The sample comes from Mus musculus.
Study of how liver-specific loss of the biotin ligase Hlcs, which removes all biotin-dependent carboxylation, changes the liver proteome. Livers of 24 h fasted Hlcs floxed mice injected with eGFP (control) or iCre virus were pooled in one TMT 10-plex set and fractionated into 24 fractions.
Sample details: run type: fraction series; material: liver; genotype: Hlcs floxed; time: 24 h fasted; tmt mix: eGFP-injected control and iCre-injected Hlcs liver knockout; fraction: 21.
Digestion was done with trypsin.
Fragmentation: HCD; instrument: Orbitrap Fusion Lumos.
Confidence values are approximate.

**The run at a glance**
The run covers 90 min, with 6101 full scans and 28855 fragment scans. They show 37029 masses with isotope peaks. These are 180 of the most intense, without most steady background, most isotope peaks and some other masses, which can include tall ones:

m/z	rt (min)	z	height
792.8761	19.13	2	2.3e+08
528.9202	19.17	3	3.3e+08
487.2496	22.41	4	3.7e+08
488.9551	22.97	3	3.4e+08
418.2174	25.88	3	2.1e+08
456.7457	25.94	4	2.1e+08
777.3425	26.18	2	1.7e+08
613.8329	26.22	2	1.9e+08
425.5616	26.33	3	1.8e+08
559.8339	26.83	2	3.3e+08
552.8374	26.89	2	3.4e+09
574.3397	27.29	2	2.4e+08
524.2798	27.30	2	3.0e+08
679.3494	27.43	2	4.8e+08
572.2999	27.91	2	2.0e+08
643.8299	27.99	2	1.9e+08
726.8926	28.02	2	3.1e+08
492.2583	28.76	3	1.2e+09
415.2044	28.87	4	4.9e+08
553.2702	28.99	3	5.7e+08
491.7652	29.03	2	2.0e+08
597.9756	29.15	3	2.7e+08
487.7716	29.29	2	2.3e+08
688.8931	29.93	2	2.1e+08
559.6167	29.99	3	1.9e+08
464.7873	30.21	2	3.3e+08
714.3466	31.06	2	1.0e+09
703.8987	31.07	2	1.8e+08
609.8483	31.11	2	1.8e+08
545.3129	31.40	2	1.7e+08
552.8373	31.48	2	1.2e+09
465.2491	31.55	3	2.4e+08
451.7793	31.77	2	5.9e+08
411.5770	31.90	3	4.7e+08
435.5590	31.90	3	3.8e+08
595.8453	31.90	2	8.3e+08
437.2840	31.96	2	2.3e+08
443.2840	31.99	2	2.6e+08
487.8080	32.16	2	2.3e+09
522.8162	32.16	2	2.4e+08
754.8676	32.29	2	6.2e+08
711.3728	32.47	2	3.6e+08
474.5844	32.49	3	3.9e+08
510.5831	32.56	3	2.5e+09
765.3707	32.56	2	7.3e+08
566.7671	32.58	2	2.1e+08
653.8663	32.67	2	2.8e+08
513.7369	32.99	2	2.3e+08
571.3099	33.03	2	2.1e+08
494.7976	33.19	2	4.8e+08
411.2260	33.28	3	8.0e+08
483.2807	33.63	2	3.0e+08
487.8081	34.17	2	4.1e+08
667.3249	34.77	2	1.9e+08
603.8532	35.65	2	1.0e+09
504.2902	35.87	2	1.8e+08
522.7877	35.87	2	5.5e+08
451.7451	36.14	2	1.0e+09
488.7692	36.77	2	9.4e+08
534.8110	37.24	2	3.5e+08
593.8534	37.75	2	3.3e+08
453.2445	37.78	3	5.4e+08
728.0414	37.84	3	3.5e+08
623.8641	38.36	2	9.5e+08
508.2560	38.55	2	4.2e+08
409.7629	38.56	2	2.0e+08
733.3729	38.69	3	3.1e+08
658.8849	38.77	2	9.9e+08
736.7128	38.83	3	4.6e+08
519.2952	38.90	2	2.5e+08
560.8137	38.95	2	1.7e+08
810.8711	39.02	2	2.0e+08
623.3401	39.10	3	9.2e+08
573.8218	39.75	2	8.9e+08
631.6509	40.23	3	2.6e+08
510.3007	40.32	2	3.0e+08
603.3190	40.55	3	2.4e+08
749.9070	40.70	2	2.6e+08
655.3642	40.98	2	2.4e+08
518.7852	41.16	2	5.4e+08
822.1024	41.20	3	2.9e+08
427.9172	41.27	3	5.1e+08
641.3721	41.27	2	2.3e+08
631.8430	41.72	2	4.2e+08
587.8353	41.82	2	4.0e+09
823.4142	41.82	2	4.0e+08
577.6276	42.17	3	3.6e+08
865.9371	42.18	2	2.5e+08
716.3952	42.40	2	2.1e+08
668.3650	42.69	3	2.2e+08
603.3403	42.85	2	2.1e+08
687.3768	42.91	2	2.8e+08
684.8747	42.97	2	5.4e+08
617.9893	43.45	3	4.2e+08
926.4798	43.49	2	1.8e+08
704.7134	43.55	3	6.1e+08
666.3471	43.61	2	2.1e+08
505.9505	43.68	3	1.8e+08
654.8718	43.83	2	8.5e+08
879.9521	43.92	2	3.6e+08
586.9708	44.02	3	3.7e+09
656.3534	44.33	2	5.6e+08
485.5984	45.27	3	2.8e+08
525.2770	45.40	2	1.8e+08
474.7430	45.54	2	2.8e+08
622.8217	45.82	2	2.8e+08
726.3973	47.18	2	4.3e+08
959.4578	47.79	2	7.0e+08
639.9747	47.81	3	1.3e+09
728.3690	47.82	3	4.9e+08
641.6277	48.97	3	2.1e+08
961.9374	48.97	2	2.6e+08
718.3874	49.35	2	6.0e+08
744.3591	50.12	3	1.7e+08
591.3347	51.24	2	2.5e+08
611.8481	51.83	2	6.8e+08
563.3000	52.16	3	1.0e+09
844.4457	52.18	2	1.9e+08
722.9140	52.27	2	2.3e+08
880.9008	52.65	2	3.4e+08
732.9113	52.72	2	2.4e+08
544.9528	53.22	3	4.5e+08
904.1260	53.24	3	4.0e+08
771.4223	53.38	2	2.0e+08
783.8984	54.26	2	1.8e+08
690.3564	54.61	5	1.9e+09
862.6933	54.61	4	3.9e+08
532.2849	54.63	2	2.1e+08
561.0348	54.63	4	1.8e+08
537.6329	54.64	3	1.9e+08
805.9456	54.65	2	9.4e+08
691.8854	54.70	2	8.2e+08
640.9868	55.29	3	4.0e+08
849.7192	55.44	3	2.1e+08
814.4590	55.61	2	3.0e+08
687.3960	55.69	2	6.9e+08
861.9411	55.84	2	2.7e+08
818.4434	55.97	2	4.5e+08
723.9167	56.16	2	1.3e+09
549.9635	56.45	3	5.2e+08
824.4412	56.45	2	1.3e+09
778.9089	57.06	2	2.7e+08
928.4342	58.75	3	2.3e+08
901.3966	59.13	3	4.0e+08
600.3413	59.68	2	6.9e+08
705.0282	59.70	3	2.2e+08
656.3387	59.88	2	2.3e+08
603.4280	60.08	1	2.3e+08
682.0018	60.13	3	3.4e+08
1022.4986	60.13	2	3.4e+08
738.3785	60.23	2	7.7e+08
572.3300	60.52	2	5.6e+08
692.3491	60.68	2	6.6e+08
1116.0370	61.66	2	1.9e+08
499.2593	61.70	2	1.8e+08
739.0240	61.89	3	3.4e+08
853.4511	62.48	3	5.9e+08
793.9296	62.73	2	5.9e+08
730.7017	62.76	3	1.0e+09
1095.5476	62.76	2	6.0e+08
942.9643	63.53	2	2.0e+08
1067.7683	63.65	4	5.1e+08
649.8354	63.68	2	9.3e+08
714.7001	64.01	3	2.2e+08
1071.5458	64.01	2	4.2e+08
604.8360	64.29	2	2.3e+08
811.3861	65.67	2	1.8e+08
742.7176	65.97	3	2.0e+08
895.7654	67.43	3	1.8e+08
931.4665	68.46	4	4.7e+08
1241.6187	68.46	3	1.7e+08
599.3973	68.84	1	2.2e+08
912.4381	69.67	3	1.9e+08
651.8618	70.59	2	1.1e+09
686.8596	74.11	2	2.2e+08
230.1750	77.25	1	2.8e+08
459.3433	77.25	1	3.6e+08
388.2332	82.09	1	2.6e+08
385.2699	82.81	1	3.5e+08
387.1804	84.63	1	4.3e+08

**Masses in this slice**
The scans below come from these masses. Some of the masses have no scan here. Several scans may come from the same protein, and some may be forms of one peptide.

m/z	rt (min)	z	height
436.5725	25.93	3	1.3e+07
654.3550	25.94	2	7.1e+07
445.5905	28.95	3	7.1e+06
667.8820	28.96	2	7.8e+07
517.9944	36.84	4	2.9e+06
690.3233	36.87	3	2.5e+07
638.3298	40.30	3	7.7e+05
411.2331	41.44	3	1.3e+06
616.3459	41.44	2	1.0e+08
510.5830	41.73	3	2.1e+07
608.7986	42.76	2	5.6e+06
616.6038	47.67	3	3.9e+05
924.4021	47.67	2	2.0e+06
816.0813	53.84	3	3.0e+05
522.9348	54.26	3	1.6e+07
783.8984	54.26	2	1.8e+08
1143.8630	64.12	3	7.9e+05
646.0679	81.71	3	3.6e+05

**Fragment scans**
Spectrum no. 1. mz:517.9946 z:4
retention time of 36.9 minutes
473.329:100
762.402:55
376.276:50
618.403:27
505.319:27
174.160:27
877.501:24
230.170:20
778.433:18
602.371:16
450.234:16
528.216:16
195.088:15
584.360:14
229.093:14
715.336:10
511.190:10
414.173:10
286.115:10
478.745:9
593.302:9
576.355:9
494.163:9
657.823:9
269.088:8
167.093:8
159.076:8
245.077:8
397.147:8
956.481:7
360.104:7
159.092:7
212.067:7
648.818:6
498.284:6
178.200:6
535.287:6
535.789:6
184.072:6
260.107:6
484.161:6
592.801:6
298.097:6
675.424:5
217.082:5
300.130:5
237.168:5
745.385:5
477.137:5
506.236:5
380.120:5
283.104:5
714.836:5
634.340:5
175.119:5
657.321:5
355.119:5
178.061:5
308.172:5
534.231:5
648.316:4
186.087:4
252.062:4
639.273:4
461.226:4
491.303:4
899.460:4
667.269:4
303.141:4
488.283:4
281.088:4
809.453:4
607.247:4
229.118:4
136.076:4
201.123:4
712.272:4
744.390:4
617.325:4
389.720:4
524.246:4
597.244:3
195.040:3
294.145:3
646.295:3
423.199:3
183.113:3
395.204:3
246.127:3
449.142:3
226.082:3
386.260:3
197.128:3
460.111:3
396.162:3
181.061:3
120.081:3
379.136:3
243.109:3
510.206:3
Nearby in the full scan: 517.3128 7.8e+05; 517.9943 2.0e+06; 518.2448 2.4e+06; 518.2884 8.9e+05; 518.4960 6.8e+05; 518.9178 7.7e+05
Potential peptides:
* NNGQNLDEDLGHC(+57.02)EPK(+229.16)	almost certain, 99%
Peak annotations:
167.093  int GH-CO
186.087  int GQ
195.088  int GH
201.123  int LD-CO
212.067  b2-NH3
217.082  int DE-CO
229.093  b2
229.118  int LD
230.170  whole tag
237.168  y2²⁺
243.109  int QN
245.077  int DE
269.088  b3-NH3
286.115  b3
298.097  int HC(+57.02)
300.130  int NGQ
308.172  int LGH
355.119  int GHC(+57.02)
360.104  int DED
376.276  y1
396.162  b4-H2O
397.147  b4-NH3
414.173  b4
423.199  int DLGH
450.234  y5²⁺
473.329  y2
478.745  y6²⁺
484.161  int GHC(+57.02)E
510.206  b5-H2O
511.190  b5-NH3
528.216  b5
535.287  y7²⁺
535.789  y7²⁺ M+1
584.360  y3-H2O
592.801  y8²⁺
593.302  y8²⁺ M+1
602.371  y3
648.316  y9-H2O²⁺
648.818  y9-H2O²⁺ M+1
657.321  y9²⁺
714.836  y10²⁺
744.390  y4-H2O
762.402  y4
899.460  y5
956.481  y6

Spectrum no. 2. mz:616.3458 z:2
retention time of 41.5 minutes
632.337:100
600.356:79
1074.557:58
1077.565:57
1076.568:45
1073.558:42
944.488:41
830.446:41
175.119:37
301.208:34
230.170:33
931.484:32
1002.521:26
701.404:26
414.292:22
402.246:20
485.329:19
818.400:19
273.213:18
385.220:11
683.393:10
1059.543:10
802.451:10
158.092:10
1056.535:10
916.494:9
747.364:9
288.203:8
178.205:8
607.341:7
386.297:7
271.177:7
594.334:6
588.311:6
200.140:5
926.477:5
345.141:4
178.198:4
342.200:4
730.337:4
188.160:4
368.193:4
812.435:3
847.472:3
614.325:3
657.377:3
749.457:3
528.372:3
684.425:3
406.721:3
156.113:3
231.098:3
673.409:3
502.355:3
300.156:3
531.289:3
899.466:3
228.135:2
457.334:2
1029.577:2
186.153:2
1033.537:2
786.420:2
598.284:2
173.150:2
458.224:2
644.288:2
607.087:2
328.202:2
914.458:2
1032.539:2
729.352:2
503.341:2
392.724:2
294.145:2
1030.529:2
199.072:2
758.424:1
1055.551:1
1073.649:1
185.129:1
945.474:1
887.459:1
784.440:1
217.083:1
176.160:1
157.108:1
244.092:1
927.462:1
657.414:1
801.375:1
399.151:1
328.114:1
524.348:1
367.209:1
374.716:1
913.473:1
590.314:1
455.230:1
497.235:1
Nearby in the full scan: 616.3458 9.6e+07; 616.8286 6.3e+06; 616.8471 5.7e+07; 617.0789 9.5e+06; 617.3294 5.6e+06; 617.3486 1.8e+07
Potential peptides:
* (+229.16)-ALADTENLR	almost certain, 99%
Peak annotations:
157.108  y1-H2O
158.092  y1-NH3
175.119  y1
185.129  int LA
199.072  int DT-H2O
200.140  int NL-CO
217.083  int DT
228.135  int NL
230.170  whole tag
231.098  int TE
244.092  int EN
271.177  y2-NH3
273.213  a1
288.203  y2
300.156  int LAD
301.208  b1
345.141  int TEN
385.220  y3-NH3
386.297  a2
402.246  y3
414.292  b2
457.334  a3
458.224  int TENL
485.329  b3
531.289  y4
600.356  b4
607.341  precursor-H2O²⁺
614.325  y5-H2O
632.337  y5
673.409  a5
683.393  b5-H2O
701.404  b5
729.352  y6-H2O
730.337  y6-NH3
747.364  y6
801.375  y7-NH3
802.451  a6
812.435  b6-H2O
818.400  y7
830.446  b6
913.473  y8-H2O
914.458  y8-NH3
916.494  a7
926.477  b7-H2O
927.462  b7-NH3
931.484  y8
944.488  b7

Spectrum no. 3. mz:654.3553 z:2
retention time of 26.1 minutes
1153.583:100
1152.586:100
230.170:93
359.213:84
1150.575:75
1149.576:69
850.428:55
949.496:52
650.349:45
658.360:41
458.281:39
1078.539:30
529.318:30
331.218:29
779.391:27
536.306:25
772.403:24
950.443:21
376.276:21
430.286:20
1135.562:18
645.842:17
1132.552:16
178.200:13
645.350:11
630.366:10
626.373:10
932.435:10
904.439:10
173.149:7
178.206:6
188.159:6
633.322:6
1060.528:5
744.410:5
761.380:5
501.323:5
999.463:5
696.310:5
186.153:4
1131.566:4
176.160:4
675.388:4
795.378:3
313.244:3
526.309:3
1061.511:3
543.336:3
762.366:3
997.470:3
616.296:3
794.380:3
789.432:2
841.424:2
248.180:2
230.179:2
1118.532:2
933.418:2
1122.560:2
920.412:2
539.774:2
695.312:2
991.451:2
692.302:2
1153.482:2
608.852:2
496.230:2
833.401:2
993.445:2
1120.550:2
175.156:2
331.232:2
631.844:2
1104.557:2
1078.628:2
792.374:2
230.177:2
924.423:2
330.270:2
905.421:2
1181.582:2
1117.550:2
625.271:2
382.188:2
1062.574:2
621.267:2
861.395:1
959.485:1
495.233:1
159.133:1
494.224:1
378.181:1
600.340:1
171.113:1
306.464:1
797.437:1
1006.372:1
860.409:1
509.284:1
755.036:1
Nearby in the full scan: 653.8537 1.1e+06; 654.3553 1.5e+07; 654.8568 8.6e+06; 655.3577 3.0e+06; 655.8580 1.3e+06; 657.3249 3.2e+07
Potential peptides:
* (+229.16)-EVAENC(+57.02)K(+229.16)	almost certain, 99%
Peak annotations:
171.113  int VA
230.170  whole tag
331.218  a1
359.213  b1
376.276  y1
430.286  a2
458.281  b2
501.323  a3
529.318  b3
536.306  y2
630.366  a4
633.322  y3-NH3
645.350  precursor-H2O²⁺
645.842  precursor-NH3²⁺
650.349  y3
658.360  b4
744.410  a5
761.380  y4-H2O
762.366  y4-NH3
772.403  b5
779.391  y4
833.401  y5-NH3
850.428  y5
904.439  a6
932.435  b6
949.496  y6

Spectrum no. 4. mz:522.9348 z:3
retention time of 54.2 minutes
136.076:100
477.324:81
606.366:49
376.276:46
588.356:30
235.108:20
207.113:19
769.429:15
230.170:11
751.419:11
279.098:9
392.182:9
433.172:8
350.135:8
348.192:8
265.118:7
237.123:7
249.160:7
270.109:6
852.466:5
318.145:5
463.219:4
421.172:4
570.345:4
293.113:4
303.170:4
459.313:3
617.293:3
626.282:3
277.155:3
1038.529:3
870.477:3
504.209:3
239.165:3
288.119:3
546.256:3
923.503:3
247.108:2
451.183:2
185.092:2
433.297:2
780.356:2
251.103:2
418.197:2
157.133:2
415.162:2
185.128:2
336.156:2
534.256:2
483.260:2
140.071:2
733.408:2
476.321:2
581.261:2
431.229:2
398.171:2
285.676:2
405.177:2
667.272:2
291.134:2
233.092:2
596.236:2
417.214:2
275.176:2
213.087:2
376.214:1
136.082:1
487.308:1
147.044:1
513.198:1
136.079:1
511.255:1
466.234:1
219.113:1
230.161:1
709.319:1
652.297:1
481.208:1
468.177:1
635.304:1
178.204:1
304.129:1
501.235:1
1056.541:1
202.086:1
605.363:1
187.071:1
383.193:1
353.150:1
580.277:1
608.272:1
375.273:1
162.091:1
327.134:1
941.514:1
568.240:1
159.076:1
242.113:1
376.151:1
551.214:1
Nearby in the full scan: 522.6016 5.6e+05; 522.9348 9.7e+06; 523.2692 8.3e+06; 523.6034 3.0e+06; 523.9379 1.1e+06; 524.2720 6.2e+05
Potential peptides:
* YALYDATYETK(+229.16)	almost certain, 99%
Peak annotations:
136.076  imm. Y
157.133  int AL-CO
159.076  int DA-CO
185.128  int AL
187.071  int DA
207.113  a2
230.161  y2-H2O²⁺
230.170  whole tag
235.108  b2
237.123  int TY-CO
239.165  y2²⁺
247.108  int TY-H2O
249.160  int LY-CO
251.103  int YD-CO
265.118  int TY
270.109  int DAT-H2O
277.155  int LY
279.098  int YD
288.119  int DAT
293.113  int YE
318.145  int ATY-H2O
336.156  int ATY
348.192  b3
350.135  int YDA
376.214  y4-H2O²⁺
376.276  y1
392.182  int LYD
451.183  int YDAT
459.313  y2-H2O
463.219  int ALYD
477.324  y2
483.260  a4
511.255  b4
588.356  y3-H2O
606.366  y3
608.272  b5-H2O
626.282  b5
751.419  y4-H2O
769.429  y4
780.356  b7-H2O
852.466  y5-H2O
870.477  y5
923.503  y6-H2O
941.514  y6
1038.529  y7-H2O
1056.541  y7

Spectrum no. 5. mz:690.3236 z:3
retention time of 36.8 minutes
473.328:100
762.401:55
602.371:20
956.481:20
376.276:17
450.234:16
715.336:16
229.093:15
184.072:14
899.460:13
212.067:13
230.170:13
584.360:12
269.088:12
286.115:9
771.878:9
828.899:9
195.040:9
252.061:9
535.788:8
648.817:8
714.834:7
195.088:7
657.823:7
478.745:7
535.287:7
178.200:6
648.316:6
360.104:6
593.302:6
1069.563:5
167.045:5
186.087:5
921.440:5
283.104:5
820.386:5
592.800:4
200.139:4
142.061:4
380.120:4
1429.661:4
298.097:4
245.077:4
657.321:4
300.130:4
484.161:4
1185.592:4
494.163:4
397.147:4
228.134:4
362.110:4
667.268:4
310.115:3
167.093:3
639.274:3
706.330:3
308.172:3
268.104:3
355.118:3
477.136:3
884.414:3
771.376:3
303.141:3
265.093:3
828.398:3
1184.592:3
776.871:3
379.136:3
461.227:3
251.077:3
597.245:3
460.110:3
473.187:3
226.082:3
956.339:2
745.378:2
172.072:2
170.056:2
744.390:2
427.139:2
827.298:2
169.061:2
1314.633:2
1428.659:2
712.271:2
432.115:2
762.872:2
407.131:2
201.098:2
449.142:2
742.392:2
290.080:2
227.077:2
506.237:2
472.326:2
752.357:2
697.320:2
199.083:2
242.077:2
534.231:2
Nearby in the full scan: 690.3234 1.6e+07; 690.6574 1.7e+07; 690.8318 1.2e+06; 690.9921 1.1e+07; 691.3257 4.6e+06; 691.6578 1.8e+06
Same neutral mass as scan 1, in a different charge state and at about the same time. The peaks in common include scan 1's y5, y5²⁺, y6, y6²⁺, y7²⁺, y8²⁺, y9²⁺ and y10²⁺.
Potential peptides:
* NNGQNLDEDLGHC(+57.02)EPK(+229.16)	almost certain, 99%
Peak annotations:
167.093  int GH-CO
172.072  int NG
186.087  int GQ
195.088  int GH
200.139  int NL-CO
201.098  a2
212.067  b2-NH3
228.134  int NL
229.093  b2
230.170  whole tag
245.077  int DE
268.104  b3-H2O
269.088  b3-NH3
286.115  b3
290.080  int C(+57.02)E
298.097  int HC(+57.02)
300.130  int NGQ
308.172  int LGH
355.118  int GHC(+57.02)
360.104  int DED
376.276  y1
397.147  b4-NH3
427.139  int HC(+57.02)E
450.234  y5²⁺
473.187  int LDED
473.328  y2
478.745  y6²⁺
484.161  int GHC(+57.02)E
535.287  y7²⁺
535.788  y7²⁺ M+1
584.360  y3-H2O
592.800  y8²⁺
593.302  y8²⁺ M+1
602.371  y3
648.316  y9-H2O²⁺
648.817  y9-H2O²⁺ M+1
657.321  y9²⁺
714.834  y10²⁺
744.390  y4-H2O
745.378  y4-NH3
762.401  y4
771.376  y11²⁺
828.398  y12²⁺
899.460  y5
956.481  y6
1069.563  y7
1184.592  y8
1185.592  y8 M+1
1428.659  y10

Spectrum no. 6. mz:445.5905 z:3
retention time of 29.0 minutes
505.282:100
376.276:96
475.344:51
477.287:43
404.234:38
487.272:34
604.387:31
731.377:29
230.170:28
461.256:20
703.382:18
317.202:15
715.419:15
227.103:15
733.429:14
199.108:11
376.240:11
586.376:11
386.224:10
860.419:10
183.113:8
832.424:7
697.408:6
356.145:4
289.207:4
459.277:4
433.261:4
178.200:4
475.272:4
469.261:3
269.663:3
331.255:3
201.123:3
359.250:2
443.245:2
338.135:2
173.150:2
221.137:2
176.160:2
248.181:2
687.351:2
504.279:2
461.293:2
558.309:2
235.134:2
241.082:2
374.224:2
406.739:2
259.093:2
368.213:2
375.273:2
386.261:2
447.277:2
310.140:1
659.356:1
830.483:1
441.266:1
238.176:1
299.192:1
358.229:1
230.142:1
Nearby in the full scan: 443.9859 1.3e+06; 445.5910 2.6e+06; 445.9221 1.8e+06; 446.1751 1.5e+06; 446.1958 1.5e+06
Potential peptides:
* (+229.16)-SSTPEEVK(+229.16)	almost certain, 99%
Peak annotations:
199.108  int TP
227.103  int PE
230.170  whole tag
238.176  y2²⁺
241.082  int EE-H2O
259.093  int EE
289.207  a1
317.202  b1
338.135  int PEE-H2O
356.145  int PEE
359.250  y1-NH3
376.240  a2
376.276  y1
386.224  b2-H2O
404.234  b2
406.739  y5-H2O²⁺
475.344  y2
477.287  a3
487.272  b3-H2O
505.282  b3
586.376  y3-H2O
604.387  y3
703.382  a5
715.419  y4-H2O
731.377  b5
733.429  y4
830.483  y5
832.424  a6
860.419  b6

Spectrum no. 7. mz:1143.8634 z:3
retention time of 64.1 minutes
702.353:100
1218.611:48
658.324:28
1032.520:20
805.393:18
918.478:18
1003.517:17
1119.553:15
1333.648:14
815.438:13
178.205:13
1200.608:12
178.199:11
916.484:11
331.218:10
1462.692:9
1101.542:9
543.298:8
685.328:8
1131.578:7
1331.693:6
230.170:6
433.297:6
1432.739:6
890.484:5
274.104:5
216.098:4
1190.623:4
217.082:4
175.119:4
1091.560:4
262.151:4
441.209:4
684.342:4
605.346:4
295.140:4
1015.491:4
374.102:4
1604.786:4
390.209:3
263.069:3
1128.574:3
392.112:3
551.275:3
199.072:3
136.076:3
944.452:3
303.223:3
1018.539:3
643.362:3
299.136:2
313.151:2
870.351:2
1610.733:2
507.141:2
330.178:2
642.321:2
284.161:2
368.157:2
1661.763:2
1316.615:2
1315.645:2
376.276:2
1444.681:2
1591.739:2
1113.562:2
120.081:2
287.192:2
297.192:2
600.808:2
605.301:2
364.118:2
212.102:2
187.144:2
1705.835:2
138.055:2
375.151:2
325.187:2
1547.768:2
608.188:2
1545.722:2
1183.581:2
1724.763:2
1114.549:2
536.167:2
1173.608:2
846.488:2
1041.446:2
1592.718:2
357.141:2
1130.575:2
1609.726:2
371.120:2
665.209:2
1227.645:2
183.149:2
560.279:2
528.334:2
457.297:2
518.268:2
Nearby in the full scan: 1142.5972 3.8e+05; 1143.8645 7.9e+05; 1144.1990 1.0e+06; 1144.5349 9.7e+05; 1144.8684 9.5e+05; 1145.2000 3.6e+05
Potential peptides:
* (+229.16)-TPDDFLNSVDEM(+15.99)DTGDTISQSTLPSQQSR	almost certain, 99%
Peak annotations:
120.081  imm. F
175.119  y1
199.072  int DT-H2O
216.098  int SQ
217.082  int DT
230.170  whole tag
262.151  y2
263.069  int M(+15.99)D
274.104  int DTG
295.140  int PSQ-H2O
303.223  a1
313.151  int PSQ
331.218  b1
364.118  int M(+15.99)DT
374.102  int DEM(+15.99)-H2O
375.151  int TGDT
390.209  y3
392.112  int DEM(+15.99)
441.209  int PSQQ
507.141  int DEM(+15.99)D
518.268  y4
543.298  b3
600.808  y11-H2O²⁺
605.301  y5
658.324  b4
684.342  y6-H2O
685.328  y6-NH3
702.353  y6
805.393  b5
815.438  y7
890.484  a6
916.484  y8
918.478  b6
1003.517  y9
1015.491  b7-NH3
1032.520  b7
1091.560  a8
1101.542  b8-H2O
1113.562  y10-H2O
1114.549  y10-NH3
1119.553  b8
1131.578  y10
1190.623  a9
1200.608  b9-H2O
1218.611  b9
1315.645  b10-H2O
1316.615  b10-NH3
1331.693  y12
1333.648  b10
1432.739  y13
1444.681  b11-H2O
1462.692  b11
1545.722  b12-CH4SO
1547.768  y14
1604.786  y15
1609.726  b12
1610.733  b12 M+1
1705.835  y16
1724.763  b13

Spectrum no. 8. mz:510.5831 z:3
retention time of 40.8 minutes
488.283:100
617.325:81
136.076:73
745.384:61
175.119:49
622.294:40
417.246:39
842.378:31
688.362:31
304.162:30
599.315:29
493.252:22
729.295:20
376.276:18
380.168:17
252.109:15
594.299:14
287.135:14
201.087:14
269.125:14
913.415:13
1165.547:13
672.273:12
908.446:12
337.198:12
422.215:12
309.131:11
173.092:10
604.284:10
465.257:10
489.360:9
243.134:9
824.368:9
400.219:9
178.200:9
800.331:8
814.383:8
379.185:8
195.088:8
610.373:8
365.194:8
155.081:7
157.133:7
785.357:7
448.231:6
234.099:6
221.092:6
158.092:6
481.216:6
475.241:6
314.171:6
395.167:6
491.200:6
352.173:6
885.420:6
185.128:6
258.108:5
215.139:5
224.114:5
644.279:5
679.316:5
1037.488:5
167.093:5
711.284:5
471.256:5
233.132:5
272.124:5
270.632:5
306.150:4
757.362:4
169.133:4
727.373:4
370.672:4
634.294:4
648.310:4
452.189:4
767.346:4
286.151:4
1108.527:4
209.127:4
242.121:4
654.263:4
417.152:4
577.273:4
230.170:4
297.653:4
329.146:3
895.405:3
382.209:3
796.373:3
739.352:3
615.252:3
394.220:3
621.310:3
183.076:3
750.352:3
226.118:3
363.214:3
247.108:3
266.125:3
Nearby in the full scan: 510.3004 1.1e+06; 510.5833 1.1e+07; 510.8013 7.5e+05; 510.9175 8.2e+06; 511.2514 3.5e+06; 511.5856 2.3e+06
Potential peptides: not identified

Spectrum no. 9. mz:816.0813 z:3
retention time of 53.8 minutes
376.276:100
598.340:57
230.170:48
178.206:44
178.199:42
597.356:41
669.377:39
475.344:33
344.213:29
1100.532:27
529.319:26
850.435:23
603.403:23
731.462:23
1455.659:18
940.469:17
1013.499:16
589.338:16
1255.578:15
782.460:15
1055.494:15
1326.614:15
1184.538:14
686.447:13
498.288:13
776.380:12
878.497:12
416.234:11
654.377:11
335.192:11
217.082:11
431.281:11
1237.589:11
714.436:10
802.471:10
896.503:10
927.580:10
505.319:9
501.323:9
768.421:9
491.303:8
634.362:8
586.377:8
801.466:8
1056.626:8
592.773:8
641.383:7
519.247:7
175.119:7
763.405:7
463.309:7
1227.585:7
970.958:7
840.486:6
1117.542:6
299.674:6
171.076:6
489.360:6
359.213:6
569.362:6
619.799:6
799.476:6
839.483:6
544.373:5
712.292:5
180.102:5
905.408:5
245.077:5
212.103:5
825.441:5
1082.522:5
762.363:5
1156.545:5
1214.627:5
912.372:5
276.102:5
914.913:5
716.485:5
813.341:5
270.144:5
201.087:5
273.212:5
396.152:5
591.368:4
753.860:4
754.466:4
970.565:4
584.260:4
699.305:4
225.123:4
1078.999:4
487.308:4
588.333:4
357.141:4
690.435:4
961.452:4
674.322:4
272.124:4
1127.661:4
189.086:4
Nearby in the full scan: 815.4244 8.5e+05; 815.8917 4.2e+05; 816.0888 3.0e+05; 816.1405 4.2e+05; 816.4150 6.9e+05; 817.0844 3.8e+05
Potential peptides:
* (+229.16)-NPGVGNGDDEAAELM(+15.99)QQVK(+229.16)	almost certain, 99%
Peak annotations:
230.170  whole tag
272.124  int EAA
344.213  b1
376.276  y1
475.344  y2
498.288  b3
569.362  a4
586.377  y3-NH3
597.356  b4
603.403  y3
654.377  b5
714.436  y4-NH3
731.462  y4
768.421  b6
825.441  b7
878.497  y5
927.580  y6-CH4SO
940.469  b8
1055.494  b9
1056.626  y7-CH4SO
1127.661  y8-CH4SO
1156.545  a10
1184.538  b10
1227.585  a11
1255.578  b11
1326.614  b12
1455.659  b13

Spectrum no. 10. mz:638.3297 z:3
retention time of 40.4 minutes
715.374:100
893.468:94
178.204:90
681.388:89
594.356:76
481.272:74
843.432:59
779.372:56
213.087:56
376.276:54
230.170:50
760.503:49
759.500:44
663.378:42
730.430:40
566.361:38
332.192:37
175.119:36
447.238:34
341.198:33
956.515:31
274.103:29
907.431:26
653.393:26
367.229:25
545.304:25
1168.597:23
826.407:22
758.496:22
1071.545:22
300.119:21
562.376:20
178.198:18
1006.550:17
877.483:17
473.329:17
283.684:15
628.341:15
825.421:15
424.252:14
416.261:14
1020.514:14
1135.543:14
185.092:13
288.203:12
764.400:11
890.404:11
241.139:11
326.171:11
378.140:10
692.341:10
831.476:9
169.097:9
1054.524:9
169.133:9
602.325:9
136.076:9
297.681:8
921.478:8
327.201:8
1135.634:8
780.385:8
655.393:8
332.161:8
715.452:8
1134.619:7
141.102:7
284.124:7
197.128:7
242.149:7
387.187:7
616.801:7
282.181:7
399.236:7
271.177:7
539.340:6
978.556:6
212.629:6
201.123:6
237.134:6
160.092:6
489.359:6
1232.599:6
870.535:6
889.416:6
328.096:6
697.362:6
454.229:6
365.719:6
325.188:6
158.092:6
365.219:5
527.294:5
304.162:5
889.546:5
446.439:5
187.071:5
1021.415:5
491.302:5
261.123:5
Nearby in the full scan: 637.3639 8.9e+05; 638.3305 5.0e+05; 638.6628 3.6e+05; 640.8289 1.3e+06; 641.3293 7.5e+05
Potential peptides:
* (+229.16)-HGGLSPDLQSM(+15.99)EQIR	almost certain, 99%
Peak annotations:
158.092  y1-NH3
175.119  y1
185.092  int SP
201.123  int LS
212.629  b2²⁺
213.087  int PD
230.170  whole tag
241.139  b3²⁺
242.149  int LQ
271.177  y2-NH3
288.203  y2
297.681  b4²⁺
300.119  int SPD
326.171  int PDL
332.192  b5-H2O²⁺
341.198  b5²⁺
367.229  b1
399.236  y3-NH3
416.261  y3
424.252  b2
447.238  b7²⁺
454.229  int PDLQ
481.272  b3
527.294  y4-H2O
545.304  y4
566.361  a4
594.356  b4
602.325  b10-H2O²⁺
616.801  y10²⁺
628.341  y5-CH4SO
653.393  a5
663.378  b5-H2O
681.388  b5
692.341  y5
715.374  y6-CH4SO
779.372  y6
843.432  y7-CH4SO
889.416  y7-H2O
890.404  y7-NH3
893.468  b7
907.431  y7
956.515  y8-CH4SO
978.556  a8
1006.550  b8
1020.514  y8
1071.545  y9-CH4SO
1134.619  b9
1135.543  y9
1168.597  y10-CH4SO
1232.599  y10

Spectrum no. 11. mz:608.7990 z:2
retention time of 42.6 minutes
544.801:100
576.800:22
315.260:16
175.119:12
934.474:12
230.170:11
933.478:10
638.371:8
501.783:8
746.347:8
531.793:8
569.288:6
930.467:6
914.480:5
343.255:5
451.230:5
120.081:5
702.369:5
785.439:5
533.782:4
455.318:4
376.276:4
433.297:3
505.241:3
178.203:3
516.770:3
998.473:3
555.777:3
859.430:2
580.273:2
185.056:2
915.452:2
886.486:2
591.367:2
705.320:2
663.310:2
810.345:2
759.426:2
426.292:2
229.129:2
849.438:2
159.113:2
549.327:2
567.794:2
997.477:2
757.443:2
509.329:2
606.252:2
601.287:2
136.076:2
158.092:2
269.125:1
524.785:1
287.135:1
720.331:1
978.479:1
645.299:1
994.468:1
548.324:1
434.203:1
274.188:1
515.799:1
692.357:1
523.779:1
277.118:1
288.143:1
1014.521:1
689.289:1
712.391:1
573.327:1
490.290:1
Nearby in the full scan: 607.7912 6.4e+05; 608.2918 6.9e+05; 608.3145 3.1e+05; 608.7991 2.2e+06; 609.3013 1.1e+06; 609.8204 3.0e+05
Potential peptides:
* (+229.16)-IM(+15.99)M(+15.99)EFER	highly likely, 90%
Peak annotations:
120.081  imm. F
158.092  y1-NH3
175.119  y1
230.170  whole tag
287.135  y2-NH3
315.260  a1
343.255  b1
426.292  b2-CH4SO
434.203  y3-NH3
451.230  y3
490.290  b2
573.327  b3-CH4SO
576.800  precursor-CH4SO²⁺
580.273  y4
663.310  y5-CH4SO
702.369  b4-CH4SO
810.345  y6-CH4SO
849.438  b5-CH4SO
978.479  b6-CH4SO

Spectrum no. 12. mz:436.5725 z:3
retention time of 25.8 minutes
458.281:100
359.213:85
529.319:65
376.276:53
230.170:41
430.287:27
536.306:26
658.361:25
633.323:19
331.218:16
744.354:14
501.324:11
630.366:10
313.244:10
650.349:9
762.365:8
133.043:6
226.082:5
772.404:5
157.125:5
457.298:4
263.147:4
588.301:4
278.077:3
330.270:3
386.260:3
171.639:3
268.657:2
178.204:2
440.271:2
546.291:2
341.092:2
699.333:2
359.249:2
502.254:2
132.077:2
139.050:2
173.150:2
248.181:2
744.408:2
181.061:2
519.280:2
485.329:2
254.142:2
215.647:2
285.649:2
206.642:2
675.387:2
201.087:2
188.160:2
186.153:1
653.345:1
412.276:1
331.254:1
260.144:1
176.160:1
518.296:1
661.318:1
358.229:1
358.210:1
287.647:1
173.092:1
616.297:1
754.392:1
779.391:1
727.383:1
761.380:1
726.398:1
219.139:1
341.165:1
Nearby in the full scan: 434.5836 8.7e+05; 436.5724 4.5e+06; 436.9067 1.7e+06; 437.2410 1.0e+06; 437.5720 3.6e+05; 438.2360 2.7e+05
The same neutral mass as scan 3, in a different charge state and at about the same time. Shared peaks include scan 3's b2, b3, b4, b5, y1, y2, y3 and y4.
Potential peptides:
* (+229.16)-EVAENC(+57.02)K(+229.16)	almost certain, 99%
Peak annotations:
133.043  imm. C(cam)
173.092  int AE-CO
201.087  int AE
230.170  whole tag
260.144  y2-NH3²⁺
268.657  y2²⁺
331.218  a1
359.213  b1
359.249  y1-NH3
376.276  y1
430.287  a2
440.271  b2-H2O
458.281  b2
501.324  a3
518.296  y2-H2O
519.280  y2-NH3
529.319  b3
536.306  y2
630.366  a4
633.323  y3-NH3
650.349  y3
658.361  b4
744.408  a5
754.392  b5-H2O
761.380  y4-H2O
762.365  y4-NH3
772.404  b5
779.391  y4

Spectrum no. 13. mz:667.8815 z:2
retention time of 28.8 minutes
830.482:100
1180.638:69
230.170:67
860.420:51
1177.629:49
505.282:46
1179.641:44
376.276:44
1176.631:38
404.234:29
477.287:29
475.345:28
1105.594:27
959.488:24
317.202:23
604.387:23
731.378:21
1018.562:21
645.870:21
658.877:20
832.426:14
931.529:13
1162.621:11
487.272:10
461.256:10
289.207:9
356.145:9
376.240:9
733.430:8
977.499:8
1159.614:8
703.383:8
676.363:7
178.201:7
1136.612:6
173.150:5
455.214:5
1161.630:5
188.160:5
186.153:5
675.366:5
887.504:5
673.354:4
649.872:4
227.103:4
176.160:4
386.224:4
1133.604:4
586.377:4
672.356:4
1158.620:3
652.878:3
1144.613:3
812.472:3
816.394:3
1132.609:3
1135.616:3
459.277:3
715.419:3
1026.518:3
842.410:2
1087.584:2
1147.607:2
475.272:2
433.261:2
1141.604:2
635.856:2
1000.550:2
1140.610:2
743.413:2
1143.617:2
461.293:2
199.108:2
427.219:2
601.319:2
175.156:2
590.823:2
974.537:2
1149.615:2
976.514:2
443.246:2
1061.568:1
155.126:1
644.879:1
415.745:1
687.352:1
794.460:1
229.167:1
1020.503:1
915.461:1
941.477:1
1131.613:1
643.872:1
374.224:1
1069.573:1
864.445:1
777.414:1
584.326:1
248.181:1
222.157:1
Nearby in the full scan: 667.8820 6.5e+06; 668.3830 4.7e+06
The same neutral mass as scan 6, at another charge and at about the same time. Recurring here: that scan's b3, b5, b6, y1, y2, y3, y4 and y5.
Potential peptides:
* (+229.16)-SSTPEEVK(+229.16)	almost certain, 99%
Peak annotations:
199.108  int TP
227.103  int PE
230.170  whole tag
289.207  a1
317.202  b1
356.145  int PEE
376.240  a2
376.276  y1
386.224  b2-H2O
404.234  b2
415.745  y5²⁺
455.214  int PEEV
475.345  y2
477.287  a3
487.272  b3-H2O
505.282  b3
584.326  b4-H2O
586.377  y3-H2O
604.387  y3
658.877  precursor-H2O²⁺
703.383  a5
715.419  y4-H2O
731.378  b5
733.430  y4
812.472  y5-H2O
830.482  y5
832.426  a6
842.410  b6-H2O
860.420  b6
931.529  y6
941.477  b7-H2O
959.488  b7
1000.550  y7-H2O
1018.562  y7

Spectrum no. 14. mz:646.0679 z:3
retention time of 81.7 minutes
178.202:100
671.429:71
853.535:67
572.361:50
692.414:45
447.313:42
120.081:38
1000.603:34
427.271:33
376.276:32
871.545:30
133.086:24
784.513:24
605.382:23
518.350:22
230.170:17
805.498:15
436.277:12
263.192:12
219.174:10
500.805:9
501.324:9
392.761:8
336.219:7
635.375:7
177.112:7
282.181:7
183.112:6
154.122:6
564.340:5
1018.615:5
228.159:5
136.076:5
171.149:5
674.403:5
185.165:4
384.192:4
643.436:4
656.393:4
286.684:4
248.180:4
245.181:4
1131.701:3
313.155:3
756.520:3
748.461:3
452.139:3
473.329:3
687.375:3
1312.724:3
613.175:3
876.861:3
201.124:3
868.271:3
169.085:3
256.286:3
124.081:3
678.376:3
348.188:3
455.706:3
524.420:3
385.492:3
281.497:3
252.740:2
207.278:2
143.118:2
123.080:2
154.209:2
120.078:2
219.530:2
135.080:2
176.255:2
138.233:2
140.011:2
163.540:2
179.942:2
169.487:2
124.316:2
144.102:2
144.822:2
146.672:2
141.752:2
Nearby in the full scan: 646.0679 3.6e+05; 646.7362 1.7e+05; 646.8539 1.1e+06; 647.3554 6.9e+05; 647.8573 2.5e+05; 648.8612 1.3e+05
Potential peptides:
* (+229.16)-ATVAVLSFILSSAAK(+229.16)	almost certain, 99%
Peak annotations:
120.081  imm. F
183.112  int TV-H2O
201.124  int TV
230.170  whole tag
376.276  y1
447.313  y2
473.329  a3
501.324  b3
518.350  y3
572.361  b4
605.382  y4
643.436  a5
671.429  b5
674.403  y5-H2O
692.414  y5
756.520  a6
784.513  b6
805.498  y6
853.535  b7-H2O
871.545  b7
1000.603  b8-H2O
1018.615  b8
1131.701  b9

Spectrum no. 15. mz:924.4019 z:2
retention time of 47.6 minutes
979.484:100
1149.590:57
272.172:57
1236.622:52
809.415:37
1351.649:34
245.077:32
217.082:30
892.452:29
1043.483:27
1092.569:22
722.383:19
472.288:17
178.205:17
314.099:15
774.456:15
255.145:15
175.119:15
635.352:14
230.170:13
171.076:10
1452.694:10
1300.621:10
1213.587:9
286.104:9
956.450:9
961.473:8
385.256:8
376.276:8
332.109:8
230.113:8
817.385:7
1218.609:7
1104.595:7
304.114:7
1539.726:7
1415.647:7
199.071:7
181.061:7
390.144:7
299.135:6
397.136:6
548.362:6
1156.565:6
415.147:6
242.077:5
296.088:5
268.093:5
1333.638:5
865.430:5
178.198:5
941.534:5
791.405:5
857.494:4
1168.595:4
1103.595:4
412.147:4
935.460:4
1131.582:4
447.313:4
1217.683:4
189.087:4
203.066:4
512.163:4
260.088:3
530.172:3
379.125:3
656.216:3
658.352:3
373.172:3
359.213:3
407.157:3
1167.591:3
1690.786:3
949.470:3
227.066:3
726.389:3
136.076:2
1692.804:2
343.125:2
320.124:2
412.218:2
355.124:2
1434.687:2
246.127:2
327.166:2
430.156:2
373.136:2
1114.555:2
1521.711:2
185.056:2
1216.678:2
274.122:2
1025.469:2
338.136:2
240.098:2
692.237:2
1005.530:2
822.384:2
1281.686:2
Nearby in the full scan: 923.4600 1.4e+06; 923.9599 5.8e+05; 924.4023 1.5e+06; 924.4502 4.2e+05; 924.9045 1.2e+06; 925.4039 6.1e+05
Potential peptides:
* DESTDSGLSM(+15.99)SSYSIPR	almost certain, 99%
Peak annotations:
136.076  imm. Y
175.119  y1
217.082  a2
227.066  b2-H2O
242.077  int DSG-H2O
245.077  b2
255.145  y2-NH3
260.088  int DSG
272.172  y2
304.114  a3
314.099  b3-H2O
320.124  int SSY-H2O
332.109  b3
338.136  int SSY
373.172  int DSGL
385.256  y3
415.147  b4-H2O
472.288  y4
530.172  b5-H2O
635.352  y5
692.237  b7
722.383  y6
791.405  y7-H2O
809.415  y7
892.452  y8-CH4SO
956.450  y8
979.484  y9-CH4SO
1025.469  y9-H2O
1043.483  y9
1092.569  y10-CH4SO
1149.590  y11-CH4SO
1156.565  y10
1213.587  y11
1236.622  y12-CH4SO
1300.621  y12
1351.649  y13-CH4SO
1415.647  y13
1452.694  y14-CH4SO
1539.726  y15-CH4SO

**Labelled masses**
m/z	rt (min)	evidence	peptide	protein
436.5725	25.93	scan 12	(+229.16)-EVAENC(+57.02)K(+229.16)	Idh3a
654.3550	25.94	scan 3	(+229.16)-EVAENC(+57.02)K(+229.16)	Idh3a
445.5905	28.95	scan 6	(+229.16)-SSTPEEVK(+229.16)	Cfl1
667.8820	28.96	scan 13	(+229.16)-SSTPEEVK(+229.16)	Cfl1
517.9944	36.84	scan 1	NNGQNLDEDLGHC(+57.02)EPK(+229.16)	Grpel1
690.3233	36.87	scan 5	NNGQNLDEDLGHC(+57.02)EPK(+229.16)	Grpel1
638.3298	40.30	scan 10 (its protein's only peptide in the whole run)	(+229.16)-HGGLSPDLQSM(+15.99)EQIR	Ppp1ca (or a close relative) (rests on one peptide)
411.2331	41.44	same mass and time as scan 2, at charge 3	(+229.16)-ALADTENLR	Grpel1
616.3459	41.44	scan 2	(+229.16)-ALADTENLR	Grpel1
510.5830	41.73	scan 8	no label	-
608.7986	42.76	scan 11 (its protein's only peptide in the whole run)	(+229.16)-IM(+15.99)M(+15.99)EFER	Chmp2a (rests on one peptide)
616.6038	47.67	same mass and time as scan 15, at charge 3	DESTDSGLSM(+15.99)SSYSIPR	Yap1
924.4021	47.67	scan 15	DESTDSGLSM(+15.99)SSYSIPR	Yap1
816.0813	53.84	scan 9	(+229.16)-NPGVGNGDDEAAELM(+15.99)QQVK(+229.16)	Mapre1
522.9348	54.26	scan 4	YALYDATYETK(+229.16)	Cfl1 (or a close relative)
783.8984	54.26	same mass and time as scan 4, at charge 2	YALYDATYETK(+229.16)	Cfl1 (or a close relative)
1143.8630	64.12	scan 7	(+229.16)-TPDDFLNSVDEM(+15.99)DTGDTISQSTLPSQQSR	Yap1
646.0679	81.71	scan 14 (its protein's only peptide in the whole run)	(+229.16)-ATVAVLSFILSSAAK(+229.16)	Commd4 (rests on one peptide)

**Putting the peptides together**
- Scans 1, 2 and 5: 2 peptides of GrpE protein homolog 1, mitochondrial (Grpel1, Q99LP6). These scans cover residues 35-50 and 81-89 of its 217 residues.
- Scans 4, 6 and 13: 2 peptides of Cofilin-1 (Cfl1, P18760). These scans cover residues 23-30 and 82-92 of its 166 residues. 1 of the peptides could also come from a close relative.
- Scans 7 and 15: 2 peptides of Transcriptional coactivator YAP1 (Yap1, P46938). These scans cover residues 380-425 of its 488 residues.